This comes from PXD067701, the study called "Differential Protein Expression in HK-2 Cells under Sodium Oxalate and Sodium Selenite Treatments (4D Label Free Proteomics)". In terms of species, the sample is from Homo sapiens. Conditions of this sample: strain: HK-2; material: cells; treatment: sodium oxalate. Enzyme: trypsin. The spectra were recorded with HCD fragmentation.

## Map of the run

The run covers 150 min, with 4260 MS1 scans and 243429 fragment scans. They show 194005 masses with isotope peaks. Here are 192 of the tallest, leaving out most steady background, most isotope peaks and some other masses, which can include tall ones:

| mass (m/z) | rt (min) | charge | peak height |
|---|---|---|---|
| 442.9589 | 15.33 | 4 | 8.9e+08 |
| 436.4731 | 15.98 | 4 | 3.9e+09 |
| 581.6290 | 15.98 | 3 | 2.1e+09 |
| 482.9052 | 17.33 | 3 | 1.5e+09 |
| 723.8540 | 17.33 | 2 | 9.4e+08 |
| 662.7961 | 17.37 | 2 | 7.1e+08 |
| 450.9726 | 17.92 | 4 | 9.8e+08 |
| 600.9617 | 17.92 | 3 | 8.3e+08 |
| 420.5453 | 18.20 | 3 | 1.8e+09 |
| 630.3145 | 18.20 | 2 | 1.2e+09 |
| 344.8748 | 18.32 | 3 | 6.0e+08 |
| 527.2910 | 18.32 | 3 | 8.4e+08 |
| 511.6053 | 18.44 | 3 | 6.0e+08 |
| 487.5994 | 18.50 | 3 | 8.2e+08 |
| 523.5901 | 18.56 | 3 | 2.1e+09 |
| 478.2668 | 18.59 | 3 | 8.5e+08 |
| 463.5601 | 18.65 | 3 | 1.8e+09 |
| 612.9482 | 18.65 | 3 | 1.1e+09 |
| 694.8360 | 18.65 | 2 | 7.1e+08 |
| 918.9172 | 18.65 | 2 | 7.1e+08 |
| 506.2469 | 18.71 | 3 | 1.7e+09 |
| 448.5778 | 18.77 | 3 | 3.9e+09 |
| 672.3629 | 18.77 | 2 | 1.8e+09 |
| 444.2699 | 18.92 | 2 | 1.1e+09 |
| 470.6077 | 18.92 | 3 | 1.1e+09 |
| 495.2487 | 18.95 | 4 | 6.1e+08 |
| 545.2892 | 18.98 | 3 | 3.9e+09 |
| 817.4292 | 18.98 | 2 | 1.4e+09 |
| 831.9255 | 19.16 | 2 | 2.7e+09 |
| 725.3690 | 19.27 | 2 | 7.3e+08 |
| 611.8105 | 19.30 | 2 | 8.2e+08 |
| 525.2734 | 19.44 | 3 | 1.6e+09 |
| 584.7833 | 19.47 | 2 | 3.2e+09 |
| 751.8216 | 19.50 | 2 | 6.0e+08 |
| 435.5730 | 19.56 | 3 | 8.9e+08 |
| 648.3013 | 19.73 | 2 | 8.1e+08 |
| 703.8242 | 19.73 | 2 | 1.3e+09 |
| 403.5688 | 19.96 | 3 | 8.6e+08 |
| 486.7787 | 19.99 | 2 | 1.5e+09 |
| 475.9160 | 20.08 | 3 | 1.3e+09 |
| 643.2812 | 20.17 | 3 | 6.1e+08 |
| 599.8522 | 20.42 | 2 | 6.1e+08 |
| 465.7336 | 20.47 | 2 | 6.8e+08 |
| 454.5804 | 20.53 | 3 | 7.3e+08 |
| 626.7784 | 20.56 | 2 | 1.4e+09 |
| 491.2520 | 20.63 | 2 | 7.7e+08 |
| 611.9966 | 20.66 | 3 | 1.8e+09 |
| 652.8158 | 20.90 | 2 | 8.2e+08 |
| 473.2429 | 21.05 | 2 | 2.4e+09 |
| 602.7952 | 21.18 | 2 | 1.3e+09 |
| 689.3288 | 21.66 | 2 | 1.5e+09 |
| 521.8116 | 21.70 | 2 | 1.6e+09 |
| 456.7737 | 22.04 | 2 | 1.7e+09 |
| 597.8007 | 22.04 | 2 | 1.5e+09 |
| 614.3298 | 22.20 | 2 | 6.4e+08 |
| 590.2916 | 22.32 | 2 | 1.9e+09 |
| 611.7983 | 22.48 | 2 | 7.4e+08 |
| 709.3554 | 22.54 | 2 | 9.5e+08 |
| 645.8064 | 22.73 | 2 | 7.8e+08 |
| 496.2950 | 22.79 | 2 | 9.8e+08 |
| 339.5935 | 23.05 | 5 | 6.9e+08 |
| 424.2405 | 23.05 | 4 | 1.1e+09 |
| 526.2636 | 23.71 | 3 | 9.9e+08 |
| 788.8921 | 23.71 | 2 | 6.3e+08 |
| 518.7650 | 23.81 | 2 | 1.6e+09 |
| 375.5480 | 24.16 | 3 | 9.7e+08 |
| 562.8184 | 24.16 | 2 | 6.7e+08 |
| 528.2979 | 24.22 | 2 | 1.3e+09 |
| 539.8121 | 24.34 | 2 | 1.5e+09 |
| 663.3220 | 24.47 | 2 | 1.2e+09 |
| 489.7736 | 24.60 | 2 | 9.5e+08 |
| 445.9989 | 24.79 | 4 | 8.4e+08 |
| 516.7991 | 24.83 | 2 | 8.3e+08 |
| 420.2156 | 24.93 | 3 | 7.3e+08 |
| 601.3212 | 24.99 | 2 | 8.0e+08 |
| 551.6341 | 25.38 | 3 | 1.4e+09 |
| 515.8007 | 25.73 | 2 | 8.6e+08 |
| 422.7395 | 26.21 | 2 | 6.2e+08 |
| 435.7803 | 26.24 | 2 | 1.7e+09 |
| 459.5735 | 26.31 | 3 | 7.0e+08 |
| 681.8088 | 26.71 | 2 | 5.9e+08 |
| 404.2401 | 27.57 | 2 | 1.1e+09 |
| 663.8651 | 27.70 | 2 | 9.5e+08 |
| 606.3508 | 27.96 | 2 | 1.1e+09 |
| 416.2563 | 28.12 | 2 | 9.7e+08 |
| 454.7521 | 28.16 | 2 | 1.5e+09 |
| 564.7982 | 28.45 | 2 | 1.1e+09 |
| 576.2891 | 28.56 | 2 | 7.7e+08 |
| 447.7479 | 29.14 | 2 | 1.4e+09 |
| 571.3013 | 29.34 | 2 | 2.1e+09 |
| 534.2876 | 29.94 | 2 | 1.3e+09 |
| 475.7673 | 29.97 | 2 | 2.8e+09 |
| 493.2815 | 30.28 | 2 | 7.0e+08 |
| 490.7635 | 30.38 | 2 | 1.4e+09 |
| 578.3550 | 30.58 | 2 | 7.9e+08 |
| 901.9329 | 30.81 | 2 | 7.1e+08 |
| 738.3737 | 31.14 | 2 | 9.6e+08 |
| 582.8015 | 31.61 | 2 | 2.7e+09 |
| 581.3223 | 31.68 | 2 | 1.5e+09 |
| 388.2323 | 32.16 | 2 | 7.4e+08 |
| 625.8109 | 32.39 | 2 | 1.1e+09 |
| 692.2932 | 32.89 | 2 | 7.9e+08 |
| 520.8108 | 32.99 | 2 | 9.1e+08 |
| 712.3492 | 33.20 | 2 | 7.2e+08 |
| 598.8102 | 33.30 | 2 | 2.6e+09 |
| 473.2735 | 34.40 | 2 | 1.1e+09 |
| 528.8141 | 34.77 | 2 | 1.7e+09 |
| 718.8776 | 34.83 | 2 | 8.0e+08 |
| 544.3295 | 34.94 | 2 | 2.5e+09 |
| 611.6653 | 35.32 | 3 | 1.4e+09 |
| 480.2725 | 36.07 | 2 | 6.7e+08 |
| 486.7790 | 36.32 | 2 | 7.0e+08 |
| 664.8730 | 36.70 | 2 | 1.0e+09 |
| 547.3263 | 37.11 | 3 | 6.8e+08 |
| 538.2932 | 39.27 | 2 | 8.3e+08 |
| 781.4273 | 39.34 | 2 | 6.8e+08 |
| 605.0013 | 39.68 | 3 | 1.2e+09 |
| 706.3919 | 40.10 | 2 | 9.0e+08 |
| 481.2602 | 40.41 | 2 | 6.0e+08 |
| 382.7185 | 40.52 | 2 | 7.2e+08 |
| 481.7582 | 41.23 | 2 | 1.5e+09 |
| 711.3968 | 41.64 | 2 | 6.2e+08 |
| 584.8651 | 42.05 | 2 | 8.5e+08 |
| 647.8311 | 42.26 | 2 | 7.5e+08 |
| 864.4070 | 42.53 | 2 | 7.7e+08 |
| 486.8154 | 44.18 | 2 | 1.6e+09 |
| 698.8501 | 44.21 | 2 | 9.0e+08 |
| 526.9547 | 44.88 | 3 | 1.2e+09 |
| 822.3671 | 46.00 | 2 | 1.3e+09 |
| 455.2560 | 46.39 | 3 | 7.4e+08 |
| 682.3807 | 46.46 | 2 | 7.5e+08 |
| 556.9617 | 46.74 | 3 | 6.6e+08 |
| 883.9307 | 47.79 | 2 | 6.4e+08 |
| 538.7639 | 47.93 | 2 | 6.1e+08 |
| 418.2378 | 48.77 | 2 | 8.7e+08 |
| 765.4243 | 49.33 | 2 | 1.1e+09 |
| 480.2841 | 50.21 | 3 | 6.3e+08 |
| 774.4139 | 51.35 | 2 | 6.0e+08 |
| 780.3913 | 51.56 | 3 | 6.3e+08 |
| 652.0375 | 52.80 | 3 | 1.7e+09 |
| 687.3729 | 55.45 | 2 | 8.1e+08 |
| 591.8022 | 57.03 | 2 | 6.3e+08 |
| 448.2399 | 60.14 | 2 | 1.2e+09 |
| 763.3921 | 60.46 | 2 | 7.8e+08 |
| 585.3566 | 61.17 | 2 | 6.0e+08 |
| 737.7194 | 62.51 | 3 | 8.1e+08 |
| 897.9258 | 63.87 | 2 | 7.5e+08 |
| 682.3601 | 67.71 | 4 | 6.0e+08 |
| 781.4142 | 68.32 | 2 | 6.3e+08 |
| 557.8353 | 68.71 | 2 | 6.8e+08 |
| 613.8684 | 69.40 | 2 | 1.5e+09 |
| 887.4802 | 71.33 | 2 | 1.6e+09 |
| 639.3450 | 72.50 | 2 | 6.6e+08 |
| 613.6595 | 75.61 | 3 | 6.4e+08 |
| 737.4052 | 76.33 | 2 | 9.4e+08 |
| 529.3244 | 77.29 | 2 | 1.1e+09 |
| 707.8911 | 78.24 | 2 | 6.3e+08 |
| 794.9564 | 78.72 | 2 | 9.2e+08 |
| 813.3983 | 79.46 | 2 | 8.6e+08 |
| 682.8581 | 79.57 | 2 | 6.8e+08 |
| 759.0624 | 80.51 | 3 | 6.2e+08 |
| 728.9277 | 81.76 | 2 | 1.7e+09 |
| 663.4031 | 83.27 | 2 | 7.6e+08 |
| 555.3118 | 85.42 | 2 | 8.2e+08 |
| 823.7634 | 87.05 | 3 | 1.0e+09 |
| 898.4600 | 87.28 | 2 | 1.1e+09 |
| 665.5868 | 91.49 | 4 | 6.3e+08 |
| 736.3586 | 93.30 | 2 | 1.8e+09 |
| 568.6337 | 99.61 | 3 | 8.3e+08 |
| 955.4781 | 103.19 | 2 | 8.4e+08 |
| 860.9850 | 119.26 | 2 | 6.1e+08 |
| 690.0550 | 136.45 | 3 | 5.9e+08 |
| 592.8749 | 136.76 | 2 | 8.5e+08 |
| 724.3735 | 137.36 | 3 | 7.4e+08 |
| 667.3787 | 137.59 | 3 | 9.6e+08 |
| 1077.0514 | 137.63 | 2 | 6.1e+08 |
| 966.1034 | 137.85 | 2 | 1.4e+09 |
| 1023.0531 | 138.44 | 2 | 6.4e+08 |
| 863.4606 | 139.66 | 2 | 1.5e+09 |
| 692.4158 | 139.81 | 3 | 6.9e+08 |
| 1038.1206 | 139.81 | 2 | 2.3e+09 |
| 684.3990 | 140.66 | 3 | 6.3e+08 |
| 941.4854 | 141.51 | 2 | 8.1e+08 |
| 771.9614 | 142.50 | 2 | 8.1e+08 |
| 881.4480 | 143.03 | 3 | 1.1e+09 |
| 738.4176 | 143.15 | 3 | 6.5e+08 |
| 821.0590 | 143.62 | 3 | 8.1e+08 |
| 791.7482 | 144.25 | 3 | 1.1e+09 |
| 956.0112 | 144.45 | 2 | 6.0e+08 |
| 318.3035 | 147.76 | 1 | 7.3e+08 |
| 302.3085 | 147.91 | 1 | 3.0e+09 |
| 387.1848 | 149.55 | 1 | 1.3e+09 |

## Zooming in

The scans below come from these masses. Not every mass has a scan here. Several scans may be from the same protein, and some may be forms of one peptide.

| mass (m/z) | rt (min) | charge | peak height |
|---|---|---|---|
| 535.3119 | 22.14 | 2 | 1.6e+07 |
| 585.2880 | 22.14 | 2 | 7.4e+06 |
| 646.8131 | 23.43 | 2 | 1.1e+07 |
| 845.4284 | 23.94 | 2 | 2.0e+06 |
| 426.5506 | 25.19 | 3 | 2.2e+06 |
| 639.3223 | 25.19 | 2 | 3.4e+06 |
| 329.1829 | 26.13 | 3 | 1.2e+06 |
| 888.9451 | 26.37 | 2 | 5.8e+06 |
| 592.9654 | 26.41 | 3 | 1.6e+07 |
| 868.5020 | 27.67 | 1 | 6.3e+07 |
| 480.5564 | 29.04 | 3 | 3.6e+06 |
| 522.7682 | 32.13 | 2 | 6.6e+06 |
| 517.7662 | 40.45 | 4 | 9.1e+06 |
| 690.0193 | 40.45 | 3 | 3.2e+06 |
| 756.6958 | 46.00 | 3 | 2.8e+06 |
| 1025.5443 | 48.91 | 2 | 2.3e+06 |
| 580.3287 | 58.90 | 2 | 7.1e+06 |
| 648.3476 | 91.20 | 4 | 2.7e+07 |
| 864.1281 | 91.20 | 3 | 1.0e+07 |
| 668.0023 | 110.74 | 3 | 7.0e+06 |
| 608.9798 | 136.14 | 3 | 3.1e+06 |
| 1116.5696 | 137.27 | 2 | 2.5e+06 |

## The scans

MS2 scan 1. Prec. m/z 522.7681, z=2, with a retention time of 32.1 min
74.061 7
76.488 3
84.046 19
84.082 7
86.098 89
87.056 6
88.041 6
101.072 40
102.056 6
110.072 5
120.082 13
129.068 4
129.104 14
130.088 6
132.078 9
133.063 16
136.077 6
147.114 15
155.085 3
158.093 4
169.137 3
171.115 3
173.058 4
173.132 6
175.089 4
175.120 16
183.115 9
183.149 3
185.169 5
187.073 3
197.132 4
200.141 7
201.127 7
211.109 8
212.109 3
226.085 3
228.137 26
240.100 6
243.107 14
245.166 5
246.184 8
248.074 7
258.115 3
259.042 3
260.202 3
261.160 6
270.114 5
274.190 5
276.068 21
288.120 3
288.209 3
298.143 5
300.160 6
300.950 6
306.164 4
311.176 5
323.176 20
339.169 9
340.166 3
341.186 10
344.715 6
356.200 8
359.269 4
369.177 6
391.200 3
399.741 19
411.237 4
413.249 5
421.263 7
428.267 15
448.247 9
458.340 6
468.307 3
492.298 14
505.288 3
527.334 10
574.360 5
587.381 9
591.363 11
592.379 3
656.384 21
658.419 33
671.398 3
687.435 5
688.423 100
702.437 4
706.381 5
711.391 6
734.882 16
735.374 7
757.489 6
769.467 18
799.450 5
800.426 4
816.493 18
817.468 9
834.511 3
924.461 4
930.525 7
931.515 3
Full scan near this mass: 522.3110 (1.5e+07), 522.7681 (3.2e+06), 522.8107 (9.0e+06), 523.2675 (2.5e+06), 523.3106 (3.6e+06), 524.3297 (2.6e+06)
Fragment assignments: 84.046 immonium E-H2O, 86.098 immonium L/I, 88.041 a1, 102.056 immonium E, 158.093 y1-NH3, 175.120 y1, 248.074 a2, 274.190 y2, 276.068 b2, 411.237 y4-NH3, 428.267 y4, 527.334 y5, 656.384 y6, 769.467 y7
Top hit: DC[Carbamidomethyl]IEVPGVR - very high

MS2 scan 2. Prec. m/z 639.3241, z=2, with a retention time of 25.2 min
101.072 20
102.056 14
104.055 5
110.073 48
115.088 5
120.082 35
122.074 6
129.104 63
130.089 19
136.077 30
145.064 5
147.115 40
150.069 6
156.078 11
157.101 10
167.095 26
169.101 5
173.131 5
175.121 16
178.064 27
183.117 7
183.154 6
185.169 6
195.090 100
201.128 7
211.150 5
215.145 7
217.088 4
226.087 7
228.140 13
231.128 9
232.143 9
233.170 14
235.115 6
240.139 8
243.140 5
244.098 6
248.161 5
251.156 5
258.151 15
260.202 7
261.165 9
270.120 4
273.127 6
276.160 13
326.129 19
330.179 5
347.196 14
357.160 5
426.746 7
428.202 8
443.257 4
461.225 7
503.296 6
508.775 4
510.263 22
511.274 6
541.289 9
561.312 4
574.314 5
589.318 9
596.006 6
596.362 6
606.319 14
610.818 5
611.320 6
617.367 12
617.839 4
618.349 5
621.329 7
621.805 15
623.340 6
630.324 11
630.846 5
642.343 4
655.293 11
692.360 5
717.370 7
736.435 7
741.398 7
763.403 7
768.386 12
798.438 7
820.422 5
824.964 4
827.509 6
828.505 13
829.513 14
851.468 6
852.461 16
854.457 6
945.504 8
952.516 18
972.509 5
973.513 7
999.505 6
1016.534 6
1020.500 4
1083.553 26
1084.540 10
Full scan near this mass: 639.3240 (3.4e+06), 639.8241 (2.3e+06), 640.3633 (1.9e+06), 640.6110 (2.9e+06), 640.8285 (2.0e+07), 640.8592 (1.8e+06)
Fragment assignments: 102.056 immonium E, 104.055 immonium M, 110.073 immonium H, 129.104 y1-H2O, 130.089 y1-NH3, 136.077 immonium Y, 147.115 y1, 167.095 a2, 195.090 b2, 258.151 y2-H2O, 276.160 y2, 326.129 b3, 347.196 y3, 443.257 int(TDLI), 510.263 y4, 606.319 y5-NH3, 610.818 y10^2, 611.320 y10^2+i, 623.340 y5, 630.324 precursor-H2O^2, 655.293 b6, 736.435 y6, 768.386 b7, 851.468 y7, 952.516 y8, 1083.553 y9
Top hit: GHMTDLIYAEK - very high

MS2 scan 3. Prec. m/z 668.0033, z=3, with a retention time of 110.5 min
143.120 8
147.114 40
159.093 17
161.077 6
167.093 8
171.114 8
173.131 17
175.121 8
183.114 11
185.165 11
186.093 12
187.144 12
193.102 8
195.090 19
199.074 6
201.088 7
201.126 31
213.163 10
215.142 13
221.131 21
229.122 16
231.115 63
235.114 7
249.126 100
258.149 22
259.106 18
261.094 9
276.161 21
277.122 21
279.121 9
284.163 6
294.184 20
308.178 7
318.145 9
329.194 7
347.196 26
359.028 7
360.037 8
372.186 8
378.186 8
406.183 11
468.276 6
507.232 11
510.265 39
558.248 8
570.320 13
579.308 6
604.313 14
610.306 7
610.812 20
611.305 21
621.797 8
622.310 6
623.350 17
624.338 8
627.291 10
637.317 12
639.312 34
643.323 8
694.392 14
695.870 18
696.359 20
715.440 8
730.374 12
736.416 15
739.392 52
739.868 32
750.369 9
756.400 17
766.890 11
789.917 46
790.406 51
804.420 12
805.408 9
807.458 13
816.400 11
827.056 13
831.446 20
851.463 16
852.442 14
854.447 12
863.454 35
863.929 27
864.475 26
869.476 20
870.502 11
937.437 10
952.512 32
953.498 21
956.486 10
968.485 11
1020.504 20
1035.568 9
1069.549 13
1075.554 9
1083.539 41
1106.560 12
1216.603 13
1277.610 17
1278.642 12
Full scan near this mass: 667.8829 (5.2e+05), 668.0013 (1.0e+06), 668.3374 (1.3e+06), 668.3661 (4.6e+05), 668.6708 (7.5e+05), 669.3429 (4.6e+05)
Compared with scan 2, the neutral mass is about 724.35 Da heavier. The peaks in common include that scan's y2, y3, y4, y5, y7, y8, y9 and y10^2.
Fragment assignments: 147.114 y1, 249.126 a2, 258.149 y2-H2O, 259.106 b2-H2O, 276.161 y2, 277.122 b2, 308.178 int(IGH), 347.196 y3, 406.183 b3-H2O, 507.232 b4-H2O, 510.265 y4, 610.812 y10^2, 623.350 y5, 639.312 y11^2, 695.870 y12^2, 730.374 y13-H2O^2, 736.416 y6, 739.392 y13^2, 789.917 y14^2, 851.463 y7, 854.447 y15-H2O^2, 863.454 y15^2, 863.929 b15^2, 952.512 y8, 1083.539 y9, 1277.610 y11
Top hit: EFFTSIGHMTDLIYAEK - very high

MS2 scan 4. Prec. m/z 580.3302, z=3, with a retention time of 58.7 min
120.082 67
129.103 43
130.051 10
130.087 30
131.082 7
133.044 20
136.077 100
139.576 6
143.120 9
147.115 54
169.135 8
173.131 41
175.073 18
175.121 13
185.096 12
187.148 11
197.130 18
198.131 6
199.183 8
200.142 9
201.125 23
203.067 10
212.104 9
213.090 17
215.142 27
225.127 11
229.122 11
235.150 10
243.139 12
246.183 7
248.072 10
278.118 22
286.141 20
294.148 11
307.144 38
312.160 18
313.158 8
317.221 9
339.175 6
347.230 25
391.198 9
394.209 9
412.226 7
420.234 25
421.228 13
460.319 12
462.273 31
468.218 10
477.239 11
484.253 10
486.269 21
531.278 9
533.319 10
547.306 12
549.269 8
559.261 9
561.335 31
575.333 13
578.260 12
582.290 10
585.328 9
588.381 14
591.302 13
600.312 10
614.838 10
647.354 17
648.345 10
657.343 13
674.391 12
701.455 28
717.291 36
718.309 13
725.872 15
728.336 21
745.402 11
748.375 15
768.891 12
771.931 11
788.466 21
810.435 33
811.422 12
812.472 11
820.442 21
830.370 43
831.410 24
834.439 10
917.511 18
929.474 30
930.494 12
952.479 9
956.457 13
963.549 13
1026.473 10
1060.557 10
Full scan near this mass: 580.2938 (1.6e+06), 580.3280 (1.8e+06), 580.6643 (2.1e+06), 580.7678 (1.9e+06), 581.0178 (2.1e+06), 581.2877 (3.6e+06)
Fragment assignments: 120.082 immonium F, 129.103 y1-H2O, 130.087 y1-NH3, 147.115 y1, 169.135 a2, 197.130 b2, 198.131 b2+i, 246.183 y2, 294.148 b3-NH3, 347.230 y3, 394.209 b4-H2O, 412.226 b4, 460.319 y4, 547.306 y14^3, 575.333 y5, 614.838 y10^2, 648.345 b6, 771.931 y13^2, 820.442 y14^2, 963.549 y8
Top hit: VPNTVHQFQLDITVK - very high

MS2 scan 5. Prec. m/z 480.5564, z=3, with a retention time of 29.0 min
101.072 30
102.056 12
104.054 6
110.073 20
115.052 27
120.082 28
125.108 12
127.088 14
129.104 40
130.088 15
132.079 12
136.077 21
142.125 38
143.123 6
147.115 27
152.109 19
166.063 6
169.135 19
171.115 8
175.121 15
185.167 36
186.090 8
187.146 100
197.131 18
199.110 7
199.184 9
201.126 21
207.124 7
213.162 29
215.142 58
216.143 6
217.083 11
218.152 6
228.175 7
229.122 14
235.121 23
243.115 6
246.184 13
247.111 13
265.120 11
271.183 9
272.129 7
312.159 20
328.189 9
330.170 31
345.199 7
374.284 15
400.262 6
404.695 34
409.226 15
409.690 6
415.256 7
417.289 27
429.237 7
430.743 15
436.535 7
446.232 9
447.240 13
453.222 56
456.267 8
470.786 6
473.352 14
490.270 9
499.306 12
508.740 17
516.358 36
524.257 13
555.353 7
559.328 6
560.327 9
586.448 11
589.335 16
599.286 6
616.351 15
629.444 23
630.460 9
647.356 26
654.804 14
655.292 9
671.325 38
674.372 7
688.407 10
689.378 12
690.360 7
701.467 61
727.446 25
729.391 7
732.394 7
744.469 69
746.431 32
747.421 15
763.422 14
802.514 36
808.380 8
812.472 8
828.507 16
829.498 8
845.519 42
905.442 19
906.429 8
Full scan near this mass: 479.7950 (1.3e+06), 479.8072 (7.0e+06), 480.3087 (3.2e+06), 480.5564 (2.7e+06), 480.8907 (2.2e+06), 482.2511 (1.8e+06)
Fragment assignments: 101.072 immonium Q, 102.056 immonium E, 110.073 immonium H, 115.052 b2, 120.082 immonium F, 136.077 immonium Y, 175.121 y1, 243.115 b3, 404.695 y6^2, 409.226 y3, 453.222 y7^2, 508.740 y8-H2O^2, 524.257 y4, 671.325 y5, 808.380 y6, 905.442 y7
Top hit: GGQYEPHFDFSR - very high

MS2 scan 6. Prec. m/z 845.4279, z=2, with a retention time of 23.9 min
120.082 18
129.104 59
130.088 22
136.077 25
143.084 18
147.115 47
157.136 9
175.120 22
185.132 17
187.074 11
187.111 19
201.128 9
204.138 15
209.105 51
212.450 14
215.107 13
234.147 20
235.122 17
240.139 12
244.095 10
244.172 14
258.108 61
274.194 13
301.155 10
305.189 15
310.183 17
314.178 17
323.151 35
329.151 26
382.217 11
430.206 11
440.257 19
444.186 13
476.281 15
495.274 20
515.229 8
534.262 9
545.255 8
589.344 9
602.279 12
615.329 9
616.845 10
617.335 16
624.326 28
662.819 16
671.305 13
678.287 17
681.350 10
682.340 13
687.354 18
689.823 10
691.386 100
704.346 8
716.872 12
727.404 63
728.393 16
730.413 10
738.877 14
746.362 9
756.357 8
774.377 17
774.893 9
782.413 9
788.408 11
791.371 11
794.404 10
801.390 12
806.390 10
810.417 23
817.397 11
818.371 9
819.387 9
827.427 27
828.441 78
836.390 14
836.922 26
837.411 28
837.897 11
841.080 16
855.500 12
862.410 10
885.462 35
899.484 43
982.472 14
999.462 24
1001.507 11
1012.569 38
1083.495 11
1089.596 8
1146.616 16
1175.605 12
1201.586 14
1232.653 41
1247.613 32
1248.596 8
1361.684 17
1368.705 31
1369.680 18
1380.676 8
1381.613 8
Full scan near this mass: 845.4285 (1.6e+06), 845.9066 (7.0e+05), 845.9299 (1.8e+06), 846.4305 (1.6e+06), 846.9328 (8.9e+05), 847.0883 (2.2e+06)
Fragment assignments: 129.104 y1-H2O, 130.088 y1-NH3, 136.077 immonium Y, 143.084 b2, 147.115 y1, 258.108 b3, 301.155 a4, 310.183 y2, 329.151 b4, 678.287 b7, 681.350 y12^2, 691.386 y6, 716.872 y13^2, 774.377 y14^2, 791.371 b8, 801.390 y15-NH3^2, 828.441 y7, 836.922 precursor-NH3^2, 862.410 b9, 899.484 y8, 999.462 b10, 1012.569 y9, 1175.605 y10, 1232.653 y11, 1361.684 y12, 1380.676 b14
Top hit: AADAEGYLAHPVNAYK - very high

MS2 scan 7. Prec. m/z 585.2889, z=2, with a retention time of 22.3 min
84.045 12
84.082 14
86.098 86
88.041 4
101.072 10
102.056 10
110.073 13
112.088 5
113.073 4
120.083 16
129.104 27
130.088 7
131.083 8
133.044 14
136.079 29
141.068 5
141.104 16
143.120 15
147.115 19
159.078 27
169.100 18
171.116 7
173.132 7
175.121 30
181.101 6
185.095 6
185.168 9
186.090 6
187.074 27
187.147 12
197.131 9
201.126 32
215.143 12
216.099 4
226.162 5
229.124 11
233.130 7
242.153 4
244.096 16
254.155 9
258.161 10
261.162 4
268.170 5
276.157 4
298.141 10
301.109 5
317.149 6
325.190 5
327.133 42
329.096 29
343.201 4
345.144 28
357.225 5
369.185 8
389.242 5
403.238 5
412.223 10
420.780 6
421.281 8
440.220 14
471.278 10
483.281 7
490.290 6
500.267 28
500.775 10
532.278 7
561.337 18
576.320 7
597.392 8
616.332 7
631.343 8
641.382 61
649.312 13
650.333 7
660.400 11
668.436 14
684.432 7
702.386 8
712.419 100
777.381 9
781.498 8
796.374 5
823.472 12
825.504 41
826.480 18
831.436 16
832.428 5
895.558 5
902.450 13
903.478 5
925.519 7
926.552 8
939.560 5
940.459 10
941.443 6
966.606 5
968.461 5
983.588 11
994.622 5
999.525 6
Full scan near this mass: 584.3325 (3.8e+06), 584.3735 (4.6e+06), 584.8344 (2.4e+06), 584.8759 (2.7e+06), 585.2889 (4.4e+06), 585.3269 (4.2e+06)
Fragment assignments: 84.045 immonium E-H2O, 84.082 immonium K-NH3, 86.098 immonium L/I, 102.056 a1, 129.104 y1-H2O, 130.088 y1-NH3, 133.044 immonium C(cam), 136.079 immonium Y, 147.115 y1, 159.078 a2, 187.074 b2, 276.157 y2, 329.096 b3-H2O, 389.242 y3, 490.290 y4, 561.337 y5, 660.400 y6, 823.472 y7
Top hit: EGC[Carbamidomethyl]YVATLEK - high

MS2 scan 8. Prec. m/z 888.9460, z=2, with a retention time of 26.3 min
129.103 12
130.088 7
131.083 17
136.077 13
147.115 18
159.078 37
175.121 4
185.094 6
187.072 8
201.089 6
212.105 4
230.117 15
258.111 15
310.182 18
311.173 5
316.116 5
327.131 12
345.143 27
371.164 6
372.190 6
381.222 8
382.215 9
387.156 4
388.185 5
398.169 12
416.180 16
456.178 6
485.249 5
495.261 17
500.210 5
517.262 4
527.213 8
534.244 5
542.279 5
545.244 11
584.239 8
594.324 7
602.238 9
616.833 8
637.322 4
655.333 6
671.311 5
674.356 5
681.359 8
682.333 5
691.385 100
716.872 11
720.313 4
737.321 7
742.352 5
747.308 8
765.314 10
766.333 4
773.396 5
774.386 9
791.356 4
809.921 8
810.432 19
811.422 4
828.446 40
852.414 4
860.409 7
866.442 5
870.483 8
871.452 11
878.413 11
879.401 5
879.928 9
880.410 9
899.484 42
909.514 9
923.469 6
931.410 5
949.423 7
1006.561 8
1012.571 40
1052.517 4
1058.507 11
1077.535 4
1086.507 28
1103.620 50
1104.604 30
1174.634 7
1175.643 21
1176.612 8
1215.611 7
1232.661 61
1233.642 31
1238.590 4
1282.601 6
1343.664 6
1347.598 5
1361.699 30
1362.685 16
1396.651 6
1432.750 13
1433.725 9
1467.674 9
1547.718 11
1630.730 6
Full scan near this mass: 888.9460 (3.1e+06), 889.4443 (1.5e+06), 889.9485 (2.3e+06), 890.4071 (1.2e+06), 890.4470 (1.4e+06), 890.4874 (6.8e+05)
Relative to scan 6, this peptide measures about 87.04 Da heavier. Shared peaks include scan 6's y7, y8, y9, y11, y12, y12^2, y13^2 and y14^2. Shifted by that mass: that scan's b2 to 230.117 (b3 here), b3 to 345.143 (b4 here), b4 to 416.180 (b5 here), b7 to 765.314 (b8 here), b8 to 878.413 (b9 here).
Fragment assignments: 129.103 y1-H2O, 130.088 y1-NH3, 131.083 a2, 136.077 immonium Y, 147.115 y1, 159.078 b2, 187.072 int(AD), 201.089 int(AE), 212.105 b3-H2O, 230.117 b3, 258.111 int(AAD), 310.182 y2, 311.173 int(PVN), 316.116 int(DAE), 327.131 b4-H2O, 345.143 b4, 381.222 y3, 382.215 int(PVNA), 387.156 int(ADAE), 388.185 a5, 398.169 b5-H2O, 416.180 b5, 495.261 y4, 527.213 b6-H2O, 584.239 b7-H2O, 594.324 y5, 602.238 b7, 616.833 y11^2, 674.356 y6-NH3, 681.359 y12^2, 691.385 y6, 716.872 y13^2, 737.321 a8, 747.308 b8-H2O, 765.314 b8, 774.386 y14^2, 809.921 y15^2, 811.422 y7-NH3, 828.446 y7, 878.413 b9, 879.928 precursor-H2O^2, 880.410 precursor-NH3^2, 899.484 y8, 931.410 b10-H2O, 949.423 b10, 1012.571 y9, 1058.507 a11, 1086.507 b11, 1175.643 y10, 1215.611 y11-NH3, 1232.661 y11, 1282.601 b13, 1343.664 y12-H2O, 1361.699 y12, 1396.651 b14, 1432.750 y13, 1467.674 b15, 1630.730 b16
Top hit: SAADAEGYLAHPVNAYK - very high

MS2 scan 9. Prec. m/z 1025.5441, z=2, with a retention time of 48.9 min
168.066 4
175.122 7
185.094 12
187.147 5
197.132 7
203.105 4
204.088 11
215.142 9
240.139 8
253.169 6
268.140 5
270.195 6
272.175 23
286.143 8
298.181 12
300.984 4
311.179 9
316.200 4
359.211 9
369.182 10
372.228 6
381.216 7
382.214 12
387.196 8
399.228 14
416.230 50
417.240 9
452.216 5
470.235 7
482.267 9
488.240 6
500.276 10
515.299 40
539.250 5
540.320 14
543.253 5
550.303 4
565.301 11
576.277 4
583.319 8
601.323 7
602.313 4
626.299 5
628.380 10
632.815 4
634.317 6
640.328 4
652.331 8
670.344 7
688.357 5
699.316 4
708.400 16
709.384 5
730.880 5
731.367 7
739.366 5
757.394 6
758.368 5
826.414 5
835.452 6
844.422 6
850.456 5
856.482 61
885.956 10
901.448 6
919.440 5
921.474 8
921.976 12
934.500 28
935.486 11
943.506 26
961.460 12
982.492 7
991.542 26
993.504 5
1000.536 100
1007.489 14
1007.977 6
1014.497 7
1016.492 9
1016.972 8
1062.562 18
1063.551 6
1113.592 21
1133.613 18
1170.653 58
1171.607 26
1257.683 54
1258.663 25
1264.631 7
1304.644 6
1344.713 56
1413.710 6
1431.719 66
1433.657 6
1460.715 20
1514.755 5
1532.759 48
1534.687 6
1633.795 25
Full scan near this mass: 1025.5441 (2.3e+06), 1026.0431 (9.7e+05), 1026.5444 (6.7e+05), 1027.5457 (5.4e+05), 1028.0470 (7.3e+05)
Fragment assignments: 175.122 y1, 185.094 int(SP), 187.147 a2, 197.132 b2-H2O, 203.105 int(TT), 215.142 b2, 272.175 y2, 298.181 b3-H2O, 359.211 y3, 399.228 b4-H2O, 416.230 y4, 417.240 b4, 500.276 b5-H2O, 515.299 y5, 601.323 b6-H2O, 628.380 y6, 688.357 b7-H2O, 758.368 y16-NH3^2, 856.482 y8, 919.440 b10-H2O, 943.506 y9, 1000.536 y10, 1113.592 y11, 1170.653 y12, 1257.683 y13, 1344.713 y14, 1413.710 y15-H2O, 1431.719 y15, 1514.755 y16-H2O, 1532.759 y16, 1633.795 y17
Top hit: ITTTTTSSSGLGSPMIVGSPR - very high

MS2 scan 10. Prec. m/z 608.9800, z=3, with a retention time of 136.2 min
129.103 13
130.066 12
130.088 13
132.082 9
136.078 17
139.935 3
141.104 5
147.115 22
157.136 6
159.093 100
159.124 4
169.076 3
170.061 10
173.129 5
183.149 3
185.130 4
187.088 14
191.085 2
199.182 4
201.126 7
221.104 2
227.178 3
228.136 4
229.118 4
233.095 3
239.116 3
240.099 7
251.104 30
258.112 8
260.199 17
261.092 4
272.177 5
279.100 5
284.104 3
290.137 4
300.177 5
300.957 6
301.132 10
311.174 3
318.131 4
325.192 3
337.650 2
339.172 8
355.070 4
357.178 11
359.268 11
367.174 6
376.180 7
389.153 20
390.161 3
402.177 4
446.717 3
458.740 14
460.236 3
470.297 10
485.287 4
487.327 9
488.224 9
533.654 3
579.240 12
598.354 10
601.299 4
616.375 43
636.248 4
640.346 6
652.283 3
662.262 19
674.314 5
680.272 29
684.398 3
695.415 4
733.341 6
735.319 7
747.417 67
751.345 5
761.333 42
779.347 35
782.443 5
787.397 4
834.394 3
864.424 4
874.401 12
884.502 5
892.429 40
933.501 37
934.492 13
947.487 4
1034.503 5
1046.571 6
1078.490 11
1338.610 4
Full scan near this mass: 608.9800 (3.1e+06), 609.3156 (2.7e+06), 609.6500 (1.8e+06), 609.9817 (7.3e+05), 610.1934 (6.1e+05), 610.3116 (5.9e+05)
Fragment assignments: 129.103 y1-H2O, 130.088 y1-NH3, 136.078 immonium Y, 147.115 y1, 159.093 immonium W, 173.129 int(TV-CO), 201.126 int(TV), 221.104 int(HT-H2O), 228.136 int(QV), 239.116 int(HT), 240.099 int(EQ-H2O), 251.104 a2, 258.112 int(EQ), 260.199 y2, 261.092 b2-H2O, 279.100 b2, 290.137 int(WM-CO), 300.177 y5-NH3^2, 301.132 int(YH), 318.131 int(WM), 339.172 int(EQV-H2O), 357.178 int(EQV), 359.268 y3, 389.153 int(MEQ), 446.717 b7^2, 458.740 y7-NH3^2, 470.297 y4-NH3, 487.327 y4, 488.224 int(MEQV), 598.354 y5-H2O, 616.375 y5, 662.262 b5-H2O, 680.272 b5, 747.417 y6, 751.345 a6, 761.333 b6-H2O, 779.347 b6, 874.401 b7-H2O, 892.429 b7, 933.501 y7, 1046.571 y8, 1078.490 b8, 1338.610 b10
Top hit: DYYHTVLWMEQVLK - very high

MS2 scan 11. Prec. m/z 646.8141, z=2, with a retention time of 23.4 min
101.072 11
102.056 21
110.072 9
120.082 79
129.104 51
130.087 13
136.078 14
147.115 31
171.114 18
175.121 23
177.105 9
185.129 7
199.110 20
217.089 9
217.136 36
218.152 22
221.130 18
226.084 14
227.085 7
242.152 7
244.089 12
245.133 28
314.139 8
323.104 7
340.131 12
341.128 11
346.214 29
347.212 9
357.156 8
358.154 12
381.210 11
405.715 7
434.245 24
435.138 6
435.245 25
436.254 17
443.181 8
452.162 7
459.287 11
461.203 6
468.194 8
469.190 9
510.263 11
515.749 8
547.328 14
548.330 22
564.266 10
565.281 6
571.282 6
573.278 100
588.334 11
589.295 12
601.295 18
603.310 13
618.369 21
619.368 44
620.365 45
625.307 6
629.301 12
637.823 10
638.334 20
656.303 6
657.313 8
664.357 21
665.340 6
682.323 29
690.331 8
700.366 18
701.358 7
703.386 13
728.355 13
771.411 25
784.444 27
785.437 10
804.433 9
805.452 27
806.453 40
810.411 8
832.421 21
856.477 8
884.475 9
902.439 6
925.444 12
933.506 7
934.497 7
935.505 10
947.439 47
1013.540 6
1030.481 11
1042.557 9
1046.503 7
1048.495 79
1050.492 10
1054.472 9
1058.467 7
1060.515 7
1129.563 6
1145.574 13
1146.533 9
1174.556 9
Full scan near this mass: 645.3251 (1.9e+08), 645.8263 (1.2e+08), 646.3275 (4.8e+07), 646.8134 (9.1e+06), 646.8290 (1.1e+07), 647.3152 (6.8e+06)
Fragment assignments: 102.056 immonium E, 120.082 immonium F, 129.104 y1-H2O, 130.087 y1-NH3, 147.115 y1, 217.136 a2, 218.152 y2, 242.152 int(IGA), 245.133 b2, 314.139 int(PTD), 346.214 y4, 443.181 int(PTDE), 459.287 y5, 461.203 b4, 515.749 y10-H2O^2, 564.266 y11-H2O^2, 573.278 y11^2, 588.334 y6, 832.421 y8, 947.439 y9, 1030.481 y10-H2O, 1048.495 y10
Top hit: FPTDEDEIGAAK - very high

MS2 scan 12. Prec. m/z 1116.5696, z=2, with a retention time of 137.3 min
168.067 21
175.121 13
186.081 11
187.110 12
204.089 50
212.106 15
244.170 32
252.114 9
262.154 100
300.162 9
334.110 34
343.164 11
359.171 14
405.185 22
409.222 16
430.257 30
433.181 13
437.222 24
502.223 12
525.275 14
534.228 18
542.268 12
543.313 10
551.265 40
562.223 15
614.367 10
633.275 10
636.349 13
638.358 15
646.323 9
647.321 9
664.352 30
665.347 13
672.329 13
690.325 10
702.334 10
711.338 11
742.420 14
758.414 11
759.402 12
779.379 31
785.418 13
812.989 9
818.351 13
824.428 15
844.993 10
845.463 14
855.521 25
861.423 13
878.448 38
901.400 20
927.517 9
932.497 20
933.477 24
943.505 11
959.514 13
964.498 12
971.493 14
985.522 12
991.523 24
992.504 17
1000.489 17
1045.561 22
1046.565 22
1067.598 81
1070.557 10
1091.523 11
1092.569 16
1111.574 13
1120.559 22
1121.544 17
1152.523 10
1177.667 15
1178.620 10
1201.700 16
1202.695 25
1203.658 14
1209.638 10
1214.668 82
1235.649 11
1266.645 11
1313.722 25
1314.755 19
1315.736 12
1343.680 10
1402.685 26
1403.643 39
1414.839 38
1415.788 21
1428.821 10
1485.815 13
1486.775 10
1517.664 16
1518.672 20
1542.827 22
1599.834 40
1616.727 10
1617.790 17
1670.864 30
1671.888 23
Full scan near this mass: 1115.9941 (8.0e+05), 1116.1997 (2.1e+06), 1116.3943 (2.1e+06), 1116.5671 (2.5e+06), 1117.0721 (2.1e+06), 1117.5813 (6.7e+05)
Fragment assignments: 244.170 y2, 334.110 b3, 405.185 a4, 433.181 b4, 534.228 a5, 562.223 b5, 614.367 y5, 742.420 y7, 818.351 b9, 855.521 y8, 1067.598 y10, 1214.668 y11, 1313.722 y12, 1485.815 y14, 1542.827 y15, 1599.834 y16, 1670.864 y17
Top hit: MSDVEAGGATVFPDLGAAIWPK - very high

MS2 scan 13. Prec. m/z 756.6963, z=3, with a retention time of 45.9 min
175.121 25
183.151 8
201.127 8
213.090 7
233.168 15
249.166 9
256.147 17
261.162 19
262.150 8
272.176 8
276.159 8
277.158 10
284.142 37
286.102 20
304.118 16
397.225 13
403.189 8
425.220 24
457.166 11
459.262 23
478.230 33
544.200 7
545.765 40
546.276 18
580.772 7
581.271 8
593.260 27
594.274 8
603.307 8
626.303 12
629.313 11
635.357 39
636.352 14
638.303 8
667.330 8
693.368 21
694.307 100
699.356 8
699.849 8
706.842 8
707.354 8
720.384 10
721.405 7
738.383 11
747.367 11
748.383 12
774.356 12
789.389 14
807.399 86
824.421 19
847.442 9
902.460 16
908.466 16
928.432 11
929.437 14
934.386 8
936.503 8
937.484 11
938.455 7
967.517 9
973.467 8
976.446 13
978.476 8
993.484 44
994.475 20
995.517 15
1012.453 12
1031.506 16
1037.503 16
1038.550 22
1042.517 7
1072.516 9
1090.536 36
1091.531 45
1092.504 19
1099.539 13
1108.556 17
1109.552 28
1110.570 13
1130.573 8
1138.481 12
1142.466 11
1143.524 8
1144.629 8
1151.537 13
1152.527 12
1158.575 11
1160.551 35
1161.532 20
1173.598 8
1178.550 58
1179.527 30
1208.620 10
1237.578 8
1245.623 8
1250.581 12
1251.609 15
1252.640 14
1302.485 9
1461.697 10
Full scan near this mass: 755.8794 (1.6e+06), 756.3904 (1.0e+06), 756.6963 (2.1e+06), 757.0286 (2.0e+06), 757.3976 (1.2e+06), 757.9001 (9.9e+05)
Fragment assignments: 175.121 y1, 304.118 int(TDS), 397.225 a4, 425.220 b4, 478.230 y4, 545.765 y9^2, 580.772 b11-H2O^2, 581.271 b11-H2O^2+i, 593.260 y5, 635.357 b6, 638.303 b12^2, 694.307 y6, 789.389 y7-H2O, 807.399 y7, 847.442 b8, 976.446 y8-NH3, 993.484 y8, 1072.516 y9-H2O, 1090.536 y9, 1091.531 y9+i, 1160.551 b11-H2O, 1178.550 b11, 1461.697 b13
Top hit: STVHPIPDEDSPWITDSTDR - very high

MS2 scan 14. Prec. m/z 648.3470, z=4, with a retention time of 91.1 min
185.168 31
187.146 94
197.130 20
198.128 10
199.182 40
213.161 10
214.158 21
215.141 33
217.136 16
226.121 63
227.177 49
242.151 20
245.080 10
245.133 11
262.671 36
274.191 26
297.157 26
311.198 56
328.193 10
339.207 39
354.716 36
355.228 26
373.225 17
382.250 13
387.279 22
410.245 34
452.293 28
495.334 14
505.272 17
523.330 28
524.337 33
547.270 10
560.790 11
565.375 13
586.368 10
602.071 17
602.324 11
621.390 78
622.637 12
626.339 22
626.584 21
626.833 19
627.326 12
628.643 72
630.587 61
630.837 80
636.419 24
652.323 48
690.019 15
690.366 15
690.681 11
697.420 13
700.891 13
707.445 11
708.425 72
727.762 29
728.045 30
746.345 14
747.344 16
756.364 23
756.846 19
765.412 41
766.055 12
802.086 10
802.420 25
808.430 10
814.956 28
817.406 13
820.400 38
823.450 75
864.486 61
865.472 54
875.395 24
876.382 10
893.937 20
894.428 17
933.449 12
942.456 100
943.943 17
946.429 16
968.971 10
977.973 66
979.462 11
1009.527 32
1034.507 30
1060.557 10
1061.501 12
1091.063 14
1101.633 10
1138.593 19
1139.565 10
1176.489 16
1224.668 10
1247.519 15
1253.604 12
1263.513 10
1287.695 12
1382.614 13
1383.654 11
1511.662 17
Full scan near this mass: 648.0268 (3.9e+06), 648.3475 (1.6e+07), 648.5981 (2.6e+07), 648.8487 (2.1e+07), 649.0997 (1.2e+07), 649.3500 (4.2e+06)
Fragment assignments: 185.168 int(IV-CO), 198.128 int(PQ-CO), 199.182 int(LL-CO), 213.161 int(IV), 214.158 int(QL-CO), 217.136 int(PF-CO), 226.121 int(PQ), 227.177 int(LL), 242.151 int(QL), 245.080 int(ED), 245.133 int(PF), 262.671 y4^2, 274.191 y2, 297.157 b3, 311.198 y5^2, 339.207 int(PQL), 354.716 y6^2, 373.225 int(PFK), 382.250 a4, 387.279 y3, 410.245 b4, 452.293 int(PQLL), 495.334 a5, 505.272 y8^2, 523.330 b5, 524.337 y4, 547.270 y13^3, 560.790 y9-H2O^2, 565.375 int(PQLLI), 621.390 y5, 628.643 y15^3, 630.587 y21^4, 630.837 y21^4+i, 636.419 b6, 652.323 y16^3, 690.019 y17^3, 707.445 b7, 708.425 y6, 746.345 int(PFKEED), 747.344 y12-H2O^2, 756.364 y12^2, 765.412 y19^3, 820.400 y13^2, 823.450 y7, 893.937 y14^2, 933.449 b16-NH3^2, 942.456 y15^2, 968.971 y16-H2O^2, 977.973 y16^2, 1009.527 y8, 1034.507 y17^2, 1091.063 y18^2, 1138.593 y19-H2O^2, 1253.604 y10
Top hit: APQLLIAPFKEEDEWDSPHIVR - very high

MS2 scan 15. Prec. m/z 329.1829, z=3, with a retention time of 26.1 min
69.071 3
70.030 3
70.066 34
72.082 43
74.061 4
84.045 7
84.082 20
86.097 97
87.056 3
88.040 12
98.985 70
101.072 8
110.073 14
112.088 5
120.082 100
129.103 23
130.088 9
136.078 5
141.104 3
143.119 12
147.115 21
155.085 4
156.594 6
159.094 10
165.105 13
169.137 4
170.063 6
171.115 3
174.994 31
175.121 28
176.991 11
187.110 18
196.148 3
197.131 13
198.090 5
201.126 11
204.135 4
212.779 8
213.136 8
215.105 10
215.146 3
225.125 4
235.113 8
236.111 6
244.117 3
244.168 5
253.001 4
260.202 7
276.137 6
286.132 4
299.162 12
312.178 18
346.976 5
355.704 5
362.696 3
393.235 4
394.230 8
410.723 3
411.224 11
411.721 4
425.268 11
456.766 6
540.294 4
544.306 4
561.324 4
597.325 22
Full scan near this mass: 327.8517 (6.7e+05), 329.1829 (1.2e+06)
Fragment assignments: 84.045 immonium Q-NH3, 86.097 immonium L/I, 88.040 immonium D, 101.072 immonium Q, 110.073 immonium H, 112.088 immonium R-NH3, 120.082 immonium F, 156.594 y2^2, 175.121 y1, 213.136 y3^2, 276.137 b2, 299.162 y5^2, 312.178 y2, 355.704 y6^2, 410.723 y7-H2O^2, 411.224 y7-NH3^2, 425.268 y3, 540.294 y4, 597.325 y5
Top hit: FQLGDLHR - very high

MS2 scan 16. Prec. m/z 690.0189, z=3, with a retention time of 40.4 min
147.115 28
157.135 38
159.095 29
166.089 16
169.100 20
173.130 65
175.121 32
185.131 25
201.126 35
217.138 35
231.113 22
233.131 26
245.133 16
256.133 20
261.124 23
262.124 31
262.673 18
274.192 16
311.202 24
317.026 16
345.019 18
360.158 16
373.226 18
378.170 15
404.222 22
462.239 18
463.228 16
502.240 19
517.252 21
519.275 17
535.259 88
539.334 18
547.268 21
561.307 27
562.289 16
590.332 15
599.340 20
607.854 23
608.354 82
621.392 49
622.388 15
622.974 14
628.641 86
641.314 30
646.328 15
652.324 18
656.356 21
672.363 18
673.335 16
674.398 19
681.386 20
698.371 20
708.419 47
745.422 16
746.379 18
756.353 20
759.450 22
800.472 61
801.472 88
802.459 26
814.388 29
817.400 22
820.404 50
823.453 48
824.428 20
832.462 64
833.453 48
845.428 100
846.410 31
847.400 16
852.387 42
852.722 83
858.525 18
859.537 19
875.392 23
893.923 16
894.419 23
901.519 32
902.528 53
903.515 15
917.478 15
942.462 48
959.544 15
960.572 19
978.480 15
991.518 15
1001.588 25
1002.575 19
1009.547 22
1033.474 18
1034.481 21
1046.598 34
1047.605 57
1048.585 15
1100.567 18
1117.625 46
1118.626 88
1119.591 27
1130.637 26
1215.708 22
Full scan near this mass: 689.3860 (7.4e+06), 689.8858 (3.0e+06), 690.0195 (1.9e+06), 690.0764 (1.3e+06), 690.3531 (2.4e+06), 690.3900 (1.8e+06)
Compared with scan 14, the neutral mass is about 522.32 Da lighter. The peaks in common include that scan's y5^2, y6, y7, y12^2, y13^2, y15^2, y15^3 and y16^3.
Fragment assignments: 157.135 a2, 159.095 immonium W, 175.121 y1, 185.131 b2, 262.673 y4^2, 274.192 y2, 311.202 y5^2, 621.392 y5, 628.641 y15^3, 652.324 y16^3, 708.419 y6, 756.353 y12^2, 820.404 y13^2, 823.453 y7, 942.462 y15^2, 991.518 y8-H2O
Top hit: IAPFKEEDEWDSPHIVR - high

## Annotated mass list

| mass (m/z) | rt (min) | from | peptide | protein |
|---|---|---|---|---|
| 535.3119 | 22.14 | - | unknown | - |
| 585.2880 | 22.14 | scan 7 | EGC[Carbamidomethyl]YVATLEK | TRIP6 |
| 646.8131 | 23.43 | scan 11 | FPTDEDEIGAAK | P4HA2 |
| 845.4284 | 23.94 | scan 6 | AADAEGYLAHPVNAYK | P4HA2 |
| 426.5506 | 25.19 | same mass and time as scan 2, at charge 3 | GHMTDLIYAEK | P4HA2 |
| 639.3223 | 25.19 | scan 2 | GHMTDLIYAEK | P4HA2 |
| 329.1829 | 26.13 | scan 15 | FQLGDLHR | P4HA2 |
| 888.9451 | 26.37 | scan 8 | SAADAEGYLAHPVNAYK | P4HA2 |
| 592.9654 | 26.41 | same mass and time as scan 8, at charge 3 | SAADAEGYLAHPVNAYK | P4HA2 |
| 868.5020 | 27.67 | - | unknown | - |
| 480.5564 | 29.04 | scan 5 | GGQYEPHFDFSR | P4HA2 |
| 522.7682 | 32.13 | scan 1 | DC[Carbamidomethyl]IEVPGVR | LMAN2L |
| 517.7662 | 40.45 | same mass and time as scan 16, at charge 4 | IAPFKEEDEWDSPHIVR | P4HA2 |
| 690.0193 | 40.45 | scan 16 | IAPFKEEDEWDSPHIVR | P4HA2 |
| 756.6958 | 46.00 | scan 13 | STVHPIPDEDSPWITDSTDR | CD44 |
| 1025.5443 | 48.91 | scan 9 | ITTTTTSSSGLGSPMIVGSPR | MYADM |
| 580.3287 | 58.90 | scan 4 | VPNTVHQFQLDITVK | NDUFA6 |
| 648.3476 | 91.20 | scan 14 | APQLLIAPFKEEDEWDSPHIVR | P4HA2 |
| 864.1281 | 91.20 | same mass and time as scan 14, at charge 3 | APQLLIAPFKEEDEWDSPHIVR | P4HA2 |
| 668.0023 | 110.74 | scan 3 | EFFTSIGHMTDLIYAEK | P4HA2 |
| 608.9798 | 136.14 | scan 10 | DYYHTVLWMEQVLK | P4HA2 |
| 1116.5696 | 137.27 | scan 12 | MSDVEAGGATVFPDLGAAIWPK | P4HA2 |

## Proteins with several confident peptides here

- Scans 2, 3, 5, 6, 8, 10, 11, 12, 14, 15 and 16: 11 peptides of Prolyl 4-hydroxylase subunit alpha-2 (P4HA2, O15460). These scans cover residues 22-38, 72-88, 123-134, 181-194, 218-225, 319-340, 424-435 and 458-479 of its 535 residues.